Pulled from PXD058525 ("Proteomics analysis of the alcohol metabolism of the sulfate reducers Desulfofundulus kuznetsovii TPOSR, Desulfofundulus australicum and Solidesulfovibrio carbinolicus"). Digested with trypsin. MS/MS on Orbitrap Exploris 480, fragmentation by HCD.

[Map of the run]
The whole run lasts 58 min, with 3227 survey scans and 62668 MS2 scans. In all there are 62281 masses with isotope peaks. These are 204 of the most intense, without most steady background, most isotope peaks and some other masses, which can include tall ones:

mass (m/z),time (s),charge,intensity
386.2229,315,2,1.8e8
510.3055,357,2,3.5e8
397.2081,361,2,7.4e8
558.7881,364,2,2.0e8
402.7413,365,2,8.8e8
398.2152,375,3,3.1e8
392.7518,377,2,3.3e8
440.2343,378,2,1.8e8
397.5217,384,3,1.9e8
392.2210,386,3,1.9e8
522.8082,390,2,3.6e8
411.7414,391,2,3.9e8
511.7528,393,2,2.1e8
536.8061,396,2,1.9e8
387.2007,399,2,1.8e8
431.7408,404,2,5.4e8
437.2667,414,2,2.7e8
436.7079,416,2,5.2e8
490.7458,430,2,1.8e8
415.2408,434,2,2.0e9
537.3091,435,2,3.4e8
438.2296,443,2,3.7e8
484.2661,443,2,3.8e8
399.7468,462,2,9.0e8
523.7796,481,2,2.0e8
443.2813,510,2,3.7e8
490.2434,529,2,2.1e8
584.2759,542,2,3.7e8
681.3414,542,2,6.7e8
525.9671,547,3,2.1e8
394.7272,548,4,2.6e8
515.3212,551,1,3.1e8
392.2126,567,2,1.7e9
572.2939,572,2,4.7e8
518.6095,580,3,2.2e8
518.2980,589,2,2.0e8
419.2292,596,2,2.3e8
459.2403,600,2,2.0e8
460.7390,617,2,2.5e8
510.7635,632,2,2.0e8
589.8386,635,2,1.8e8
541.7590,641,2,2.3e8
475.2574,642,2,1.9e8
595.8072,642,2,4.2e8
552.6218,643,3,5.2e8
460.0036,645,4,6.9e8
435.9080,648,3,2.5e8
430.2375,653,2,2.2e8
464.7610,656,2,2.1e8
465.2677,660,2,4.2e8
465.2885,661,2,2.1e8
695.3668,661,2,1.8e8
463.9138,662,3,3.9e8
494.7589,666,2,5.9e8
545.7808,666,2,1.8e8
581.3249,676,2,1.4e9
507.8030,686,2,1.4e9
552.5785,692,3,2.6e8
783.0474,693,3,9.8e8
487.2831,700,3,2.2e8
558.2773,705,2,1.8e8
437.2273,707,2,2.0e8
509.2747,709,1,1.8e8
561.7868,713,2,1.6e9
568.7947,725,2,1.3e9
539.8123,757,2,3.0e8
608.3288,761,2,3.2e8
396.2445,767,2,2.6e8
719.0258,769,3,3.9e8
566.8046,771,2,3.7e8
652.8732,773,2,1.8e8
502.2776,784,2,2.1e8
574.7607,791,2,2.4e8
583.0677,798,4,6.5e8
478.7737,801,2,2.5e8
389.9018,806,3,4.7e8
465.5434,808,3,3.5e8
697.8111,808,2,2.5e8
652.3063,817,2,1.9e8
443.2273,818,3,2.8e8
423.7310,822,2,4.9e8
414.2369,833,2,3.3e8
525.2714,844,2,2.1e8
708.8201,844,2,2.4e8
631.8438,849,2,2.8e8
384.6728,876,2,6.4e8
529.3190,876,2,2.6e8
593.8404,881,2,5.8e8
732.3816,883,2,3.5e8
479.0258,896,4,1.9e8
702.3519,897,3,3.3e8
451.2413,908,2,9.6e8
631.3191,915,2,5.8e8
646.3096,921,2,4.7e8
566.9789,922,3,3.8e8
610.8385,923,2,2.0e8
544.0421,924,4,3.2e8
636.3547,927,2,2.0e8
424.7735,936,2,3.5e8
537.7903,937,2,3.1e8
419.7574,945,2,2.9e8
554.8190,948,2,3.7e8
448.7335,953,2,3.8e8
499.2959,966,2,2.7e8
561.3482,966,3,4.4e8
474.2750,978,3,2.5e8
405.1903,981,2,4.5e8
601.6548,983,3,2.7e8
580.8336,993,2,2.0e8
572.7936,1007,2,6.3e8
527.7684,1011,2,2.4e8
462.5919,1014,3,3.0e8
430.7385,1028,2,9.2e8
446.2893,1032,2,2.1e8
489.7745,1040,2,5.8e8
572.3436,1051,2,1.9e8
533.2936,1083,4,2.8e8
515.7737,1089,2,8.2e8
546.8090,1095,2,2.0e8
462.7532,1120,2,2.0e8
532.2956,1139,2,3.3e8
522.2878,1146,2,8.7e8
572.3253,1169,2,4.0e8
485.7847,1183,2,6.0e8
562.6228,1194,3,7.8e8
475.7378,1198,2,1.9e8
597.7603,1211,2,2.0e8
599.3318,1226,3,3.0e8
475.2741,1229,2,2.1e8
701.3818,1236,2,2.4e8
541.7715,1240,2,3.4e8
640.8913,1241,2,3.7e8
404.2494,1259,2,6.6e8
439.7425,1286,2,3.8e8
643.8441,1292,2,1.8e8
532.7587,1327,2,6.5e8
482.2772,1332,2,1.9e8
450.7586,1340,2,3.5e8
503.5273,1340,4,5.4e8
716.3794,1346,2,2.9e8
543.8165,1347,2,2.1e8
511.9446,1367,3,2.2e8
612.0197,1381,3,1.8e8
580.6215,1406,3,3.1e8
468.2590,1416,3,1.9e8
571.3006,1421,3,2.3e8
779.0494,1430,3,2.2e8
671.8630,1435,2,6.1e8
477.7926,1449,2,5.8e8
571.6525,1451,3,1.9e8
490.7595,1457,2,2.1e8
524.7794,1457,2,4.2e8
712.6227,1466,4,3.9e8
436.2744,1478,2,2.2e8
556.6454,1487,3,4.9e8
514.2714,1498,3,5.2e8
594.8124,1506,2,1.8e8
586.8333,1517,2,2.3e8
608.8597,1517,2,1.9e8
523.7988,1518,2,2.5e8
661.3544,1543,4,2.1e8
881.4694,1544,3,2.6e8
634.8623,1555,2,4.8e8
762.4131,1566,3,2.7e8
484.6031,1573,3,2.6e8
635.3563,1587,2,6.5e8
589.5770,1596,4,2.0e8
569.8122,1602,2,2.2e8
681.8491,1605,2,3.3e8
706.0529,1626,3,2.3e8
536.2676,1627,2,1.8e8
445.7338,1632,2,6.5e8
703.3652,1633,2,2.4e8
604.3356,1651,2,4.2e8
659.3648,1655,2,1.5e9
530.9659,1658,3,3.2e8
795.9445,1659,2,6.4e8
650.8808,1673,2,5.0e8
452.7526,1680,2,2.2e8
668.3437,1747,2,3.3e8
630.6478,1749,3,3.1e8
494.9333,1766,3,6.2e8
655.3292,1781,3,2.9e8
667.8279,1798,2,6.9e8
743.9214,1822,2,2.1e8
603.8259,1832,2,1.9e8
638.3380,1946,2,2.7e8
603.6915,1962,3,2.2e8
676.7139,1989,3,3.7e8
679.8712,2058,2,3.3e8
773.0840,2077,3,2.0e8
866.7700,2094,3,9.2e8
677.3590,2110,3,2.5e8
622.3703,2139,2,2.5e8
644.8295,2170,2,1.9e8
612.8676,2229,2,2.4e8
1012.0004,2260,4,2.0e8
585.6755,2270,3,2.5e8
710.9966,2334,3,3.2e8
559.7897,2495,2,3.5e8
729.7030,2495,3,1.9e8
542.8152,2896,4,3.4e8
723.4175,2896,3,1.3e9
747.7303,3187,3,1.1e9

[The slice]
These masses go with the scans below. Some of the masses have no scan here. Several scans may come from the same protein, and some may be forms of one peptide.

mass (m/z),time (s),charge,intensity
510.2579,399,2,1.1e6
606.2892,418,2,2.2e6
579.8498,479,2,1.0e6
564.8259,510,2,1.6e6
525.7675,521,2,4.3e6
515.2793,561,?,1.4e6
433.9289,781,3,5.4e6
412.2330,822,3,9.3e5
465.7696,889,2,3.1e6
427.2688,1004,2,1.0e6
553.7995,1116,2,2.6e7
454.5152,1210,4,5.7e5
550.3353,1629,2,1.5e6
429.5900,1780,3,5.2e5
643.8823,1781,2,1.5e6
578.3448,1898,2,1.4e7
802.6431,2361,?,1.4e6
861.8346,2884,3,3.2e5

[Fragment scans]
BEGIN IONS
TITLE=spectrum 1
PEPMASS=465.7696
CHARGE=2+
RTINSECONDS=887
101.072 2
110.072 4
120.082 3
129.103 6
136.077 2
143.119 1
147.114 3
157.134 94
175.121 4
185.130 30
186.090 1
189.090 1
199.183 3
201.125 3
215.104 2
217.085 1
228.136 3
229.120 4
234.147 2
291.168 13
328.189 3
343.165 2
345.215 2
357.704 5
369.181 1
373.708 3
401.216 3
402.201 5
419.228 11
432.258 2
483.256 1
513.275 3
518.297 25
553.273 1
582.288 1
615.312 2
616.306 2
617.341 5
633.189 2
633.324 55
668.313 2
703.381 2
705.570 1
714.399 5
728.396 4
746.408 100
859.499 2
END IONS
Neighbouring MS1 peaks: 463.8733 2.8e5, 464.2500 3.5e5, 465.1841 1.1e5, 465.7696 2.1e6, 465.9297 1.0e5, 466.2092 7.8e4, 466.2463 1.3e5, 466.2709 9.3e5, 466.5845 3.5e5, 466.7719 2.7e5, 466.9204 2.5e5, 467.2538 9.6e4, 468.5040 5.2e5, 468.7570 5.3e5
Assignment: AIIDVQGSK
Estimated probability: 99%
From: Efflux transporter periplasmic adaptor subunit (C3Y92_18230, A0A4P6HUB8, Solidesulfovibrio carbinolicus)
Peak annotations:
101.072,immonium Q
129.103,y1-H2O
147.114,y1
157.134,a2
185.130,b2
186.090,int(QG)
201.125,int(ID-CO)
215.104,int(DV)
228.136,int(VQ)
229.120,int(ID)
234.147,y2
291.168,y3
328.189,int(IDV)
343.165,int(DVQ)
373.708,y7++
401.216,y4-H2O
402.201,y4-NH3
419.228,y4
518.297,y5
615.312,y6-H2O
633.324,y6
728.396,y7-H2O
746.408,y7
859.499,y8

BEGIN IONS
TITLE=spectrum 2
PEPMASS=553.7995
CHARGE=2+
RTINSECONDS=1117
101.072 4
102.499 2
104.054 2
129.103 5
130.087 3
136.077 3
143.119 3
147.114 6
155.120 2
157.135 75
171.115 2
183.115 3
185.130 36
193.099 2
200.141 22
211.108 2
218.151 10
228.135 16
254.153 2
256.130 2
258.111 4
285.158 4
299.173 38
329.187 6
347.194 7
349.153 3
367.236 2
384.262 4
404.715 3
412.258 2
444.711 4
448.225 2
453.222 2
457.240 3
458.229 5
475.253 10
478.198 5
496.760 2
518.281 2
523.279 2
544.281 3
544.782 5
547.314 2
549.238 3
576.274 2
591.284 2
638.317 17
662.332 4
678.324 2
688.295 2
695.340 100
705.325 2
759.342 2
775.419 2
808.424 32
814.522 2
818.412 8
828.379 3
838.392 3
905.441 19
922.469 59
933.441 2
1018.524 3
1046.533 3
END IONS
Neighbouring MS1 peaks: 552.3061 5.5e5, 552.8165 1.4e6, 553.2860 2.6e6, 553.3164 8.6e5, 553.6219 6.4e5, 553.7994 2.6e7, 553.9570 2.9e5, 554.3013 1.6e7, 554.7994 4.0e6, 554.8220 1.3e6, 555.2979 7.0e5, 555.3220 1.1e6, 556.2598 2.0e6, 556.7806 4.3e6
Assignment: ALNLGYQEAK
Estimated probability: 99%
From: Pyruvate ferredoxin oxidoreductase (C3Y92_08665, A0A4P6HVD0, Solidesulfovibrio carbinolicus)
Peak annotations:
101.072,immonium Q
129.103,y1-H2O
130.087,y1-NH3
136.077,immonium Y
143.119,int(LG-CO)
147.114,y1
157.135,a2
171.115,int(LG)
185.130,b2
200.141,y2-H2O
218.151,y2
228.135,int(LN)
258.111,int(QE)
285.158,int(NLG)
299.173,b3
329.187,y3-H2O
347.194,y3
349.153,int(GYQ)
384.262,a4
404.715,y7++
412.258,b4
448.225,int(NLGY)
453.222,y8-NH3++
457.240,y4-H2O
458.229,y4-NH3
475.253,y4
478.198,int(GYQE)
518.281,y9++
638.317,y5
695.340,y6
808.424,y7
905.441,y8-NH3
922.469,y8
1018.524,y9-NH3

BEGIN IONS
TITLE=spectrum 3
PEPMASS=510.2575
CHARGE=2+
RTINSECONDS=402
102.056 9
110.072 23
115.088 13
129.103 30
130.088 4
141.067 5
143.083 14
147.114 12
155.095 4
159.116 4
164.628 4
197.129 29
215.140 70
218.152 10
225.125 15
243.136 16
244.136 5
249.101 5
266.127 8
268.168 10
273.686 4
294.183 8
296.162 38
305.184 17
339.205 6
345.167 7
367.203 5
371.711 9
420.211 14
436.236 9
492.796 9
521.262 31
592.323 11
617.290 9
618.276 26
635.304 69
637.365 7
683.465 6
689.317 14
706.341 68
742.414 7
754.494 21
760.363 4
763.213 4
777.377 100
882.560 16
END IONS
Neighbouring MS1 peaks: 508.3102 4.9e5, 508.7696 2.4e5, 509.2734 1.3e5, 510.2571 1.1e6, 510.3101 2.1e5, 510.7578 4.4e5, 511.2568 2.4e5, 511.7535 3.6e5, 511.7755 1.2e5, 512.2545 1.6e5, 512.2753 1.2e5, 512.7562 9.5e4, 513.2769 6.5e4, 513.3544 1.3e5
Assignment: ELAANTDSAK
Estimated probability: 99%
From: Efflux transporter periplasmic adaptor subunit (C3Y92_18230, A0A4P6HUB8, Solidesulfovibrio carbinolicus)
Peak annotations:
102.056,a1
115.088,int(AA-CO)
129.103,y1-H2O
130.088,y1-NH3
143.083,int(AA)
147.114,y1
215.140,a2
218.152,y2
225.125,b2-H2O
243.136,b2
244.136,b2 isotope
296.162,b3-H2O
305.184,y3
367.203,b4-H2O
420.211,y4
521.262,y5
617.290,y6-H2O
618.276,y6-NH3
635.304,y6
689.317,y7-NH3
706.341,y7
777.377,y8

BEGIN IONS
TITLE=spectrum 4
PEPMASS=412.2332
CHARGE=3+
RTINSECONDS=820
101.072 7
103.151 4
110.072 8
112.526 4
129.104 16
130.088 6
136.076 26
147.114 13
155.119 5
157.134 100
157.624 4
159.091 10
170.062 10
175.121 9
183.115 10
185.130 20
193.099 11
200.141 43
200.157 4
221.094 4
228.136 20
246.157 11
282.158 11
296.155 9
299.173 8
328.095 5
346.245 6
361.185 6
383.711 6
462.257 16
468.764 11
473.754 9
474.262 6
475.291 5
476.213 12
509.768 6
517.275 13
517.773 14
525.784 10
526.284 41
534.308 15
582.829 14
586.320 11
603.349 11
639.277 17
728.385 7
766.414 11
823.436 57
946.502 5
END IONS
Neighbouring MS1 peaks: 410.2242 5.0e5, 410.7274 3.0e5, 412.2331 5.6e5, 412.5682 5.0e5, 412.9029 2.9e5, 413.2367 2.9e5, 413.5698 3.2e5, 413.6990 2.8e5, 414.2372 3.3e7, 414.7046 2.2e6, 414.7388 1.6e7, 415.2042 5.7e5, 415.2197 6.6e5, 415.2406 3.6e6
Compared with scan 2, this peptide measures about 128.09 Da heavier. Shared peaks include that scan's b2, b3 and y1. Shifted by that mass: that scan's y2 to 346.245 (y3 here), y3 to 475.291 (y4 here), y4 to 603.349 (y5 here), y5 to 766.414 (y6 here), y6 to 823.436 (y7 here).
Assignment: ALNLGYQEAKK
Estimated probability: 99%
From: Pyruvate ferredoxin oxidoreductase (C3Y92_08665, A0A4P6HVD0, Solidesulfovibrio carbinolicus)
Peak annotations:
101.072,immonium Q
129.104,y1-H2O
130.088,y1-NH3
136.076,immonium Y
147.114,y1
157.134,a2
185.130,b2
193.099,int(GY-CO)
200.141,int(AK)
221.094,int(GY)
228.136,int(LN)
299.173,b3
346.245,y3
383.711,y6++
468.764,y8++
475.291,y4
517.275,y9-NH3++
517.773,y9-NH3++ isotope
525.784,y9++
586.320,y5-NH3
603.349,y5
766.414,y6
823.436,y7

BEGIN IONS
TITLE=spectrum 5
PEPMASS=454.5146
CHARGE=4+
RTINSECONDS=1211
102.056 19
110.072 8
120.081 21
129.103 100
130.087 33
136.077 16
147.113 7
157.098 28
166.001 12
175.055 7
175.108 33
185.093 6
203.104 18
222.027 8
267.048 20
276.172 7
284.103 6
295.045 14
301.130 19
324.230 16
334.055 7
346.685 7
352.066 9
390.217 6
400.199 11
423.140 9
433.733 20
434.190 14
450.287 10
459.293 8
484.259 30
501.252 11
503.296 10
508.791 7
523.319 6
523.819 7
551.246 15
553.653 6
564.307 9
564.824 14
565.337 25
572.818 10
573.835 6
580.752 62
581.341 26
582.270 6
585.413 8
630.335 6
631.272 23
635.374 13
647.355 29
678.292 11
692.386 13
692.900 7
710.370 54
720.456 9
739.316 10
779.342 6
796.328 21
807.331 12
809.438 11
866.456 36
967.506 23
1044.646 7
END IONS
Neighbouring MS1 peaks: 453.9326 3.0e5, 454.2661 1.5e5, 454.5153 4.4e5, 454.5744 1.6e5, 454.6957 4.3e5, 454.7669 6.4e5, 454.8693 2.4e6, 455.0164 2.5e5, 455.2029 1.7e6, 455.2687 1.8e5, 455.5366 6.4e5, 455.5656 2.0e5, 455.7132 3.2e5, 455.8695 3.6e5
Assignment: GVFKNPQGVLKPGQFAK
Estimated probability: 90%
From: Efflux transporter periplasmic adaptor subunit (C3Y92_18230, A0A4P6HUB8, Solidesulfovibrio carbinolicus)
Peak annotations:
120.081,immonium F
129.103,a2
130.087,y1-NH3
147.113,y1
157.098,b2
276.172,a3
390.217,int(FKN)
501.252,int(PGQFA)
553.653,y15+++
630.335,y6-NH3
635.374,y12++
647.355,y6
692.386,y13++

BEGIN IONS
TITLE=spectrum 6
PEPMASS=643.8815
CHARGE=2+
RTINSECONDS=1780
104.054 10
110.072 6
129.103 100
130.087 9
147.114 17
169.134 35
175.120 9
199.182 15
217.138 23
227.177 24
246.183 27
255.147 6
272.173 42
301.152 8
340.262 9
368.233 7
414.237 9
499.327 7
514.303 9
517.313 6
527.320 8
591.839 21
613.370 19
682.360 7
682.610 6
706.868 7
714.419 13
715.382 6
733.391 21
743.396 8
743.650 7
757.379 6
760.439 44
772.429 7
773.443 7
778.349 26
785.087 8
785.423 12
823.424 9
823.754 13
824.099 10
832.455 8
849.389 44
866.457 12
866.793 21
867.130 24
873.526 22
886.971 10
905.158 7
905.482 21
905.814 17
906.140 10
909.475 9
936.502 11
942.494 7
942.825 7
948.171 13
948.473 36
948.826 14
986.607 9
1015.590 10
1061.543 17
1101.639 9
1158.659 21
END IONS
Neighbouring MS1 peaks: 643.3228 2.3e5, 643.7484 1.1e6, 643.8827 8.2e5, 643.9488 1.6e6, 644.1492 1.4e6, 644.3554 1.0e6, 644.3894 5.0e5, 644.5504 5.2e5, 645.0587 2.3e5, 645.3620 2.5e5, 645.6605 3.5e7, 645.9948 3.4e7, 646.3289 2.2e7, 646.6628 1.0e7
Assignment: KGDLLFVIEPR
Estimated probability: 99%
From: Efflux transporter periplasmic adaptor subunit (C3Y92_18230, A0A4P6HUB8, Solidesulfovibrio carbinolicus)
Peak annotations:
175.120,y1
255.147,y2-NH3
272.173,y2
301.152,b3
414.237,b4
499.327,a5
514.303,y4
527.320,b5
613.370,y5
760.439,y6
873.526,y7
986.607,y8
1015.590,b9
1101.639,y9
1158.659,y10

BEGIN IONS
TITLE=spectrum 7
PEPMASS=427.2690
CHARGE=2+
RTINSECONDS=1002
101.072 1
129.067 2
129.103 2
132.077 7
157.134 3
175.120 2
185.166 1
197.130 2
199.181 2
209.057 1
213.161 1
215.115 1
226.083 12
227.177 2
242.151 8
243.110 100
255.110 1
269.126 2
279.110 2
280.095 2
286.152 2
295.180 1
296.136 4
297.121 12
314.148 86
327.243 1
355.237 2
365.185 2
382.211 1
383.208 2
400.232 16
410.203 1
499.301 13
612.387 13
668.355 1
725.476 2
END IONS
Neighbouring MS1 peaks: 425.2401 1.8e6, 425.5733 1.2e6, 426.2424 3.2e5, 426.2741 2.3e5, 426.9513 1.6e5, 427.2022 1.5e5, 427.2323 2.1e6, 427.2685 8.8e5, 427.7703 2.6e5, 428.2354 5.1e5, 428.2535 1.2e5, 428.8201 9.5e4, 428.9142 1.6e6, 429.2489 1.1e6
Assignment: GALLVPQR
Estimated probability: 99%
From: Efflux transporter periplasmic adaptor subunit (C3Y92_18230, A0A4P6HUB8, Solidesulfovibrio carbinolicus)
Peak annotations:
101.072,a2
129.067,b2
175.120,y1
242.151,b3
286.152,y2-NH3
327.243,a4
355.237,b4
383.208,y3-NH3
400.232,y3
499.301,y4
612.387,y5
725.476,y6

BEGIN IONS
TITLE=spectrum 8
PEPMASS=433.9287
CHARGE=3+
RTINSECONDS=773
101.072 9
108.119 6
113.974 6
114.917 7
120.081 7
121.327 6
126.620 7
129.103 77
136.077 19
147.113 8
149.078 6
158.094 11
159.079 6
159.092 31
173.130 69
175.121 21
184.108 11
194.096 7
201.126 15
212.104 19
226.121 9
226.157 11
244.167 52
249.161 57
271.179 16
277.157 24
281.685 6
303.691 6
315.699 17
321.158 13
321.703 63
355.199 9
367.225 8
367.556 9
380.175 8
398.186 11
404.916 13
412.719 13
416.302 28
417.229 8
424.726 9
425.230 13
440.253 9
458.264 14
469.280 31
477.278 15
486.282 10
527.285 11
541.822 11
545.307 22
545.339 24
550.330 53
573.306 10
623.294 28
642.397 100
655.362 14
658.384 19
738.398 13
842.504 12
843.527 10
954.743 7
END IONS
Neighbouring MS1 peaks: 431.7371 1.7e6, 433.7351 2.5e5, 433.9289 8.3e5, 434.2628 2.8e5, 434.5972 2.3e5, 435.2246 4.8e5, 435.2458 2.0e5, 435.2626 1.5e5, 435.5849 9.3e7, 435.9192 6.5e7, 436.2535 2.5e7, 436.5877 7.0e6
Assignment: SLKESLPEKIR
Estimated probability: 99%
From: Pyruvate ferredoxin oxidoreductase (C3Y92_08665, A0A4P6HVD0, Solidesulfovibrio carbinolicus)
Peak annotations:
158.094,y1-NH3
173.130,a2
175.121,y1
201.126,b2
271.179,y2-NH3
321.703,y5++
355.199,int(PEK)
367.225,y9+++
367.556,y9+++ isotope
404.916,y10+++
416.302,y3
440.253,b4-H2O
458.264,b4
477.278,y8-H2O++
486.282,y8++
527.285,b5-H2O
541.822,y9-NH3++
545.339,y4
550.330,y9++
642.397,y5
658.384,b6
738.398,b7-NH3
842.504,y7

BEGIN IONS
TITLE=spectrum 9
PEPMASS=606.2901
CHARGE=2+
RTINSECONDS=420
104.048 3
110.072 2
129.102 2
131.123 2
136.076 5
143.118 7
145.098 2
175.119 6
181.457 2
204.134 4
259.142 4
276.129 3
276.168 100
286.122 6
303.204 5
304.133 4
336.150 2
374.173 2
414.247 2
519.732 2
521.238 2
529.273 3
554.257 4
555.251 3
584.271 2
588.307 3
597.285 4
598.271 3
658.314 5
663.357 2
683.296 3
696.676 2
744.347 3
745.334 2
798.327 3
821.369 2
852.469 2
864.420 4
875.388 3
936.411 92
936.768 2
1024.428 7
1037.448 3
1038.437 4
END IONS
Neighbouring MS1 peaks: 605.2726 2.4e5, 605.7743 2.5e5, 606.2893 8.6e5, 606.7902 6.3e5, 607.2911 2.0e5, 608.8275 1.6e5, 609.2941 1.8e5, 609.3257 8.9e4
Assignment: AVSRDEYDTR
Estimated probability: 99%
From: Efflux transporter periplasmic adaptor subunit (C3Y92_18230, A0A4P6HUB8, Solidesulfovibrio carbinolicus)
Peak annotations:
136.076,immonium Y
143.118,a2
175.119,y1
259.142,y2-NH3
276.168,y2
374.173,y3-NH3
414.247,b4
521.238,y8++
529.273,b5
554.257,y4
597.285,p-H2O++
658.314,b6
683.296,y5
798.327,y6
821.369,b7
936.411,b8
1024.428,y8-NH3
1037.448,b9

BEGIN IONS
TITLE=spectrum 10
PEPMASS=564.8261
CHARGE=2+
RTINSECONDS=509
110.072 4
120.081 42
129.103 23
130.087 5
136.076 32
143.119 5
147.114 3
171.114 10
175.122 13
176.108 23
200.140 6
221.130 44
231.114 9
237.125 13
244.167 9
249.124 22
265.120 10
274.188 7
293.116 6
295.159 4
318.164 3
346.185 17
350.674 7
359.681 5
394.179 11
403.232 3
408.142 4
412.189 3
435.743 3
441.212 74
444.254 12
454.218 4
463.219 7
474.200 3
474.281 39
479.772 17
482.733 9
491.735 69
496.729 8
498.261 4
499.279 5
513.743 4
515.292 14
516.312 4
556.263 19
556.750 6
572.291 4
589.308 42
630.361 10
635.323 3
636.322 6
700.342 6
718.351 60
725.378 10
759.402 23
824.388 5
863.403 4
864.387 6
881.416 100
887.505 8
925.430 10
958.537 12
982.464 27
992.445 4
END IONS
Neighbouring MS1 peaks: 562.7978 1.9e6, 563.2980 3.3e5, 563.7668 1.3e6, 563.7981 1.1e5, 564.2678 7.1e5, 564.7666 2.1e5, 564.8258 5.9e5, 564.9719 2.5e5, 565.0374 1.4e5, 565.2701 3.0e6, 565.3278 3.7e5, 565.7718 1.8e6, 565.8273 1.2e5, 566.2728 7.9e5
Assignment: VAAKENIEVR
Estimated probability: 90%
From: Efflux transporter periplasmic adaptor subunit (C3Y92_18230, A0A4P6HUB8, Solidesulfovibrio carbinolicus)
Peak annotations:
143.119,a2
171.114,b2
175.122,y1
274.188,y2
403.232,y3
435.743,y7-NH3++
444.254,y7++
479.772,y8++
515.292,y9++
516.312,y4
630.361,y5
759.402,y6
887.505,y7
958.537,y8

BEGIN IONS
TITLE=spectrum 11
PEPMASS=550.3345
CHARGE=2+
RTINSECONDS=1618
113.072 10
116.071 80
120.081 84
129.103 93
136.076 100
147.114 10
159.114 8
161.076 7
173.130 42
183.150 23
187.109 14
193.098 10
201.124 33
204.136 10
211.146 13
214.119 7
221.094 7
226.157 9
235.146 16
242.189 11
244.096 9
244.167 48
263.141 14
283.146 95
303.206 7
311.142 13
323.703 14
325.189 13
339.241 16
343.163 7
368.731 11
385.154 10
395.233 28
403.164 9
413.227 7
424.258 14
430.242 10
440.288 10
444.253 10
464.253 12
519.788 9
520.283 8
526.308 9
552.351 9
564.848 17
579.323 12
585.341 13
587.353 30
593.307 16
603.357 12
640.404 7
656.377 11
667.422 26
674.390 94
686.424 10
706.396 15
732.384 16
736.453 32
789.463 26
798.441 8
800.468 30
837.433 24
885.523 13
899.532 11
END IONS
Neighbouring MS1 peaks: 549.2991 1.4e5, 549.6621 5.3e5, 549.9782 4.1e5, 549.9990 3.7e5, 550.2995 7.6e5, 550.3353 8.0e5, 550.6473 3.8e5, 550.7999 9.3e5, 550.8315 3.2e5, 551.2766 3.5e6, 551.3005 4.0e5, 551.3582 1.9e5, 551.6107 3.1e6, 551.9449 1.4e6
Assignment: SLVNVGNLVGK
Estimated probability: 90%
From: Efflux transporter periplasmic adaptor subunit (C3Y92_18230, A0A4P6HUB8, Solidesulfovibrio carbinolicus)
Peak annotations:
129.103,y1-H2O
147.114,y1
173.130,a2
187.109,y2-NH3
201.124,b2
204.136,y2
303.206,y3
587.353,y6
686.424,y7
800.468,y8
899.532,y9

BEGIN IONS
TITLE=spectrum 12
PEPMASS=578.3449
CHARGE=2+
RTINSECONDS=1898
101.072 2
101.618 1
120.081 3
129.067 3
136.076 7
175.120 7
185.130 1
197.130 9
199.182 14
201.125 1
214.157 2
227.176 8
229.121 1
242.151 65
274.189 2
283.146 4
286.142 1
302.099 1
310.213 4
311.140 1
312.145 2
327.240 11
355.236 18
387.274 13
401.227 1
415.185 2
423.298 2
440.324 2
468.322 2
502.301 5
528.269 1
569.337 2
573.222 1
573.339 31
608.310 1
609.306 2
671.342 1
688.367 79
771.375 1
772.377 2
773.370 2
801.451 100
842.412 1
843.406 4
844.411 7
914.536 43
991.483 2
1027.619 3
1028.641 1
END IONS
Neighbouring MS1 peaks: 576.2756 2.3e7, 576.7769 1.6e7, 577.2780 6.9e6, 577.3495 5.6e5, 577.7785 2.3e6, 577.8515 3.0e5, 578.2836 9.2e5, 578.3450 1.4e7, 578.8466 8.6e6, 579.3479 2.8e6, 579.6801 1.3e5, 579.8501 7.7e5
Assignment: GALLIDADLVR
Estimated probability: 99%
From: Pyruvate ferredoxin oxidoreductase (C3Y92_08665, A0A4P6HVD0, Solidesulfovibrio carbinolicus)
Peak annotations:
101.072,a2
129.067,b2
175.120,y1
185.130,int(AL)
199.182,int(LL-CO)
201.125,int(ID-CO)
214.157,a3
227.176,int(LL)
229.121,int(ID)
242.151,b3
274.189,y2
302.099,int(DAD)
327.240,a4
355.236,b4
387.274,y3
401.227,y7++
415.185,int(IDAD)
440.324,a5
468.322,b5
502.301,y4
569.337,p-H2O++
573.339,y5
671.342,y6-NH3
688.367,y6
801.451,y7
914.536,y8
1027.619,y9

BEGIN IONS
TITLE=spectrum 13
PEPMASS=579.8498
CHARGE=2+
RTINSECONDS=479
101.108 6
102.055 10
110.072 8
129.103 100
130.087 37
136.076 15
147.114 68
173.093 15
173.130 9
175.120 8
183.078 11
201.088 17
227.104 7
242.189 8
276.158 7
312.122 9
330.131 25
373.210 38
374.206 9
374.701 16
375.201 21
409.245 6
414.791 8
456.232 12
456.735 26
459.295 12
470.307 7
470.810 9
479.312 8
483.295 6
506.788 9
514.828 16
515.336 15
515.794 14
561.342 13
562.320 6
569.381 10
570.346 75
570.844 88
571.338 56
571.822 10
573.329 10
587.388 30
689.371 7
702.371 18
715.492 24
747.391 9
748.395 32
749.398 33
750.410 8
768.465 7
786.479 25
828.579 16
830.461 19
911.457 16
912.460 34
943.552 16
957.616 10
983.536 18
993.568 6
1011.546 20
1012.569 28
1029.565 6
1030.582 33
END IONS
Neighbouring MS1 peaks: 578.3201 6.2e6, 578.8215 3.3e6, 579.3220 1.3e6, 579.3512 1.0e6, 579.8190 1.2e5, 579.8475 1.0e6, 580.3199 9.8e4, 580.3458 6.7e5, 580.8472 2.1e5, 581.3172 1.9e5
Assignment: KSLKESLPEK
Estimated probability: 90%
From: Pyruvate ferredoxin oxidoreductase (C3Y92_08665, A0A4P6HVD0, Solidesulfovibrio carbinolicus)
Peak annotations:
101.108,a1
102.055,immonium E
129.103,y1-H2O
130.087,y1-NH3
147.114,y1
276.158,y2
373.210,y3
506.788,b9++
515.794,y9++
570.844,p-H2O++
571.338,p-NH3++
573.329,y5
702.371,y6
768.465,b7-H2O
786.479,b7
830.461,y7
943.552,y8
1012.569,b9
1030.582,y9

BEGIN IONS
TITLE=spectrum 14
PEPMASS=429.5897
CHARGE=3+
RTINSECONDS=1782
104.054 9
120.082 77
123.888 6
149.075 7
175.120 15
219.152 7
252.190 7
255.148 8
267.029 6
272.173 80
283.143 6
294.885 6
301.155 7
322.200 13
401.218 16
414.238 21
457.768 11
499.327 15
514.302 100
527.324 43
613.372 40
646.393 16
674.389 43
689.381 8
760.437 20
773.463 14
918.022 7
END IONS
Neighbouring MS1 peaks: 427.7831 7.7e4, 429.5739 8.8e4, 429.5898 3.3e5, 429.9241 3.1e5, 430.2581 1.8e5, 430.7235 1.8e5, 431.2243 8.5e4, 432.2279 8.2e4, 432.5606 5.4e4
The same neutral mass as scan 6, in a different charge state and at about the same time. Shared peaks include scan 6's b3, b4, b5, y1, y2, y4, y5 and y6.
Assignment: KGDLLFVIEPR
Estimated probability: 99%
From: Efflux transporter periplasmic adaptor subunit (C3Y92_18230, A0A4P6HUB8, Solidesulfovibrio carbinolicus)
Peak annotations:
120.082,immonium F
175.120,y1
255.148,y2-NH3
272.173,y2
283.143,b3-H2O
301.155,b3
401.218,y3
414.238,b4
499.327,a5
514.302,y4
527.324,b5
613.372,y5
646.393,a6
674.389,b6
760.437,y6
773.463,b7

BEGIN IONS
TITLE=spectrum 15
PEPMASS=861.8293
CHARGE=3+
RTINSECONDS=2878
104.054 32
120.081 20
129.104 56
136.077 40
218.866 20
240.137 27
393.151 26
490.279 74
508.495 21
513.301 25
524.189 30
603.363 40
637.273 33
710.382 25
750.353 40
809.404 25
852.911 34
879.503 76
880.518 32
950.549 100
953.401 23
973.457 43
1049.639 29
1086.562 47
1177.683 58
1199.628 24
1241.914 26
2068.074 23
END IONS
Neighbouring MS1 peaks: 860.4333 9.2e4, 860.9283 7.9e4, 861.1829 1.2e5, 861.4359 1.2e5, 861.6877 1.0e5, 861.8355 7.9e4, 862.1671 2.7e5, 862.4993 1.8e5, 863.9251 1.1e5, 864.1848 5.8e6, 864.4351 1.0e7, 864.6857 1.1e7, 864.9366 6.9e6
Assignment: EKVGVPQATNVVALGAVAYLLPFAR
Estimated probability: 90%
From: Pyruvate ferredoxin oxidoreductase (C3Y92_08665, A0A4P6HVD0, Solidesulfovibrio carbinolicus)
Peak annotations:
120.081,immonium F
136.077,immonium Y
240.137,b2-H2O
490.279,y4
513.301,b5
603.363,y5
879.503,y7
950.549,y8
1177.683,y11

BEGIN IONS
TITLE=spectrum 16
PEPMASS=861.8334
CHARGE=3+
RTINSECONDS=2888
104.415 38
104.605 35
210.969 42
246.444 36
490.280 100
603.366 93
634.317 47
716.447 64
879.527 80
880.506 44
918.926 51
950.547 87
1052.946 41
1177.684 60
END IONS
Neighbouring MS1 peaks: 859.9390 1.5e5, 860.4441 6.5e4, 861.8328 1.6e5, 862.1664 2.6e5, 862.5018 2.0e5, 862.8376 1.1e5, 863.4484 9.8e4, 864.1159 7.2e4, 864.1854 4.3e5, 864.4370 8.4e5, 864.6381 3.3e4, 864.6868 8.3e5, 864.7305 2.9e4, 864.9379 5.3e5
Same precursor as scan 15 and at about the same time. Shared peaks include that scan's y4, y5, y8 and y11.
Assignment: EKVGVPQATNVVALGAVAYLLPFAR
Estimated probability: 60%
Next best: other 40%
From: Pyruvate ferredoxin oxidoreductase (C3Y92_08665, A0A4P6HVD0, Solidesulfovibrio carbinolicus), if the peptide is right
Peak annotations:
490.280,y4
603.366,y5
716.447,y6
879.527,y7
950.547,y8
1177.684,y11

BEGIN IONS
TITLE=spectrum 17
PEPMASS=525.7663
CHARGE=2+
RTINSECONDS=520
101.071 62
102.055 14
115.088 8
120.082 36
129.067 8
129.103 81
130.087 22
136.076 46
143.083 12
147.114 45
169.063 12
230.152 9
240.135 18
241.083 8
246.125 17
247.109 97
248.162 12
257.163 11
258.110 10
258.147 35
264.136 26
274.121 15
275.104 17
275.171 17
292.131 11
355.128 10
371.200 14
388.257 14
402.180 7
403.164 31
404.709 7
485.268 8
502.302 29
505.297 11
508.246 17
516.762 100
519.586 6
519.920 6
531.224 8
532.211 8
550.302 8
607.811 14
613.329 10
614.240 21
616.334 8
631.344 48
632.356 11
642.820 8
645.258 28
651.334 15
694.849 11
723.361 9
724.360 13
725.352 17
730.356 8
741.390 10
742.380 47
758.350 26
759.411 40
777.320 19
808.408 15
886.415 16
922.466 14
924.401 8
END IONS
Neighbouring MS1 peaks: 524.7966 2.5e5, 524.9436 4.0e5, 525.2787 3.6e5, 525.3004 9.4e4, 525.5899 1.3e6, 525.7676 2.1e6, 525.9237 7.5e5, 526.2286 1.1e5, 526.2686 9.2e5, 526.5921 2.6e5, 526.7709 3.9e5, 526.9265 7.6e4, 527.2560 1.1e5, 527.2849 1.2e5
Assignment: QYQENLQK
Estimated probability: 99%
From: Efflux transporter periplasmic adaptor subunit (C3Y92_18230, A0A4P6HUB8, Solidesulfovibrio carbinolicus)
Peak annotations:
101.071,a1
102.055,immonium E
129.103,y1-H2O
130.087,y1-NH3
136.076,immonium Y
147.114,y1
257.163,y2-H2O
258.110,int(QE)
258.147,y2-NH3
264.136,a2
274.121,b2-H2O
275.104,b2-NH3
275.171,y2
292.131,b2
371.200,y6-H2O++
388.257,y3
402.180,b3-H2O
403.164,b3-NH3
485.268,y4-NH3
502.302,y4
516.762,p-H2O++
531.224,b4-H2O
532.211,b4-NH3
613.329,y5-H2O
631.344,y5
645.258,b5-H2O
741.390,y6-H2O
742.380,y6-NH3
758.350,b6-H2O
759.411,y6
886.415,b7-H2O
922.466,y7

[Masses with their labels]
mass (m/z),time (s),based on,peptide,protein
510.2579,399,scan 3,ELAANTDSAK,Efflux transporter periplasmic adaptor subunit (A0A4P6HUB8)
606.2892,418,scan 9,AVSRDEYDTR,Efflux transporter periplasmic adaptor subunit (A0A4P6HUB8)
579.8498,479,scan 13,KSLKESLPEK,Pyruvate ferredoxin oxidoreductase (A0A4P6HVD0)
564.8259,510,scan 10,VAAKENIEVR,Efflux transporter periplasmic adaptor subunit (A0A4P6HUB8)
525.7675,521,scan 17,QYQENLQK,Efflux transporter periplasmic adaptor subunit (A0A4P6HUB8)
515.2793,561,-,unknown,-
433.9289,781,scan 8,SLKESLPEKIR,Pyruvate ferredoxin oxidoreductase (A0A4P6HVD0)
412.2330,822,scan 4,ALNLGYQEAKK,Pyruvate ferredoxin oxidoreductase (A0A4P6HVD0)
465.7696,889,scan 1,AIIDVQGSK,Efflux transporter periplasmic adaptor subunit (A0A4P6HUB8)
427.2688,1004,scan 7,GALLVPQR,Efflux transporter periplasmic adaptor subunit (A0A4P6HUB8)
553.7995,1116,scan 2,ALNLGYQEAK,Pyruvate ferredoxin oxidoreductase (A0A4P6HVD0)
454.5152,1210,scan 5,GVFKNPQGVLKPGQFAK,Efflux transporter periplasmic adaptor subunit (A0A4P6HUB8)
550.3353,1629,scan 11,SLVNVGNLVGK,Efflux transporter periplasmic adaptor subunit (A0A4P6HUB8)
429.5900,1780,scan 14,KGDLLFVIEPR,Efflux transporter periplasmic adaptor subunit (A0A4P6HUB8)
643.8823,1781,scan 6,KGDLLFVIEPR,Efflux transporter periplasmic adaptor subunit (A0A4P6HUB8)
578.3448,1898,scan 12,GALLIDADLVR,Pyruvate ferredoxin oxidoreductase (A0A4P6HVD0)
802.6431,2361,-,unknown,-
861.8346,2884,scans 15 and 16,EKVGVPQATNVVALGAVAYLLPFAR,Pyruvate ferredoxin oxidoreductase (A0A4P6HVD0)

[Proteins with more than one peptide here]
- Scans 1, 3, 5, 6, 7, 9, 10, 11, 14 and 17: 9 peptides of Efflux transporter periplasmic adaptor subunit (C3Y92_18230, A0A4P6HUB8, Solidesulfovibrio carbinolicus). These scans cover residues 69-78, 98-116, 146-155, 161-170, 196-206, 285-301 and 311-327 of its 399 residues.
- Scans 2, 4, 8, 12, 13 and 15: 6 peptides of Pyruvate ferredoxin oxidoreductase (C3Y92_08665, A0A4P6HVD0, Solidesulfovibrio carbinolicus). These scans cover residues 91-101, 119-143, 149-160 and 166-176 of its 207 residues. Scan 16 may belong here too.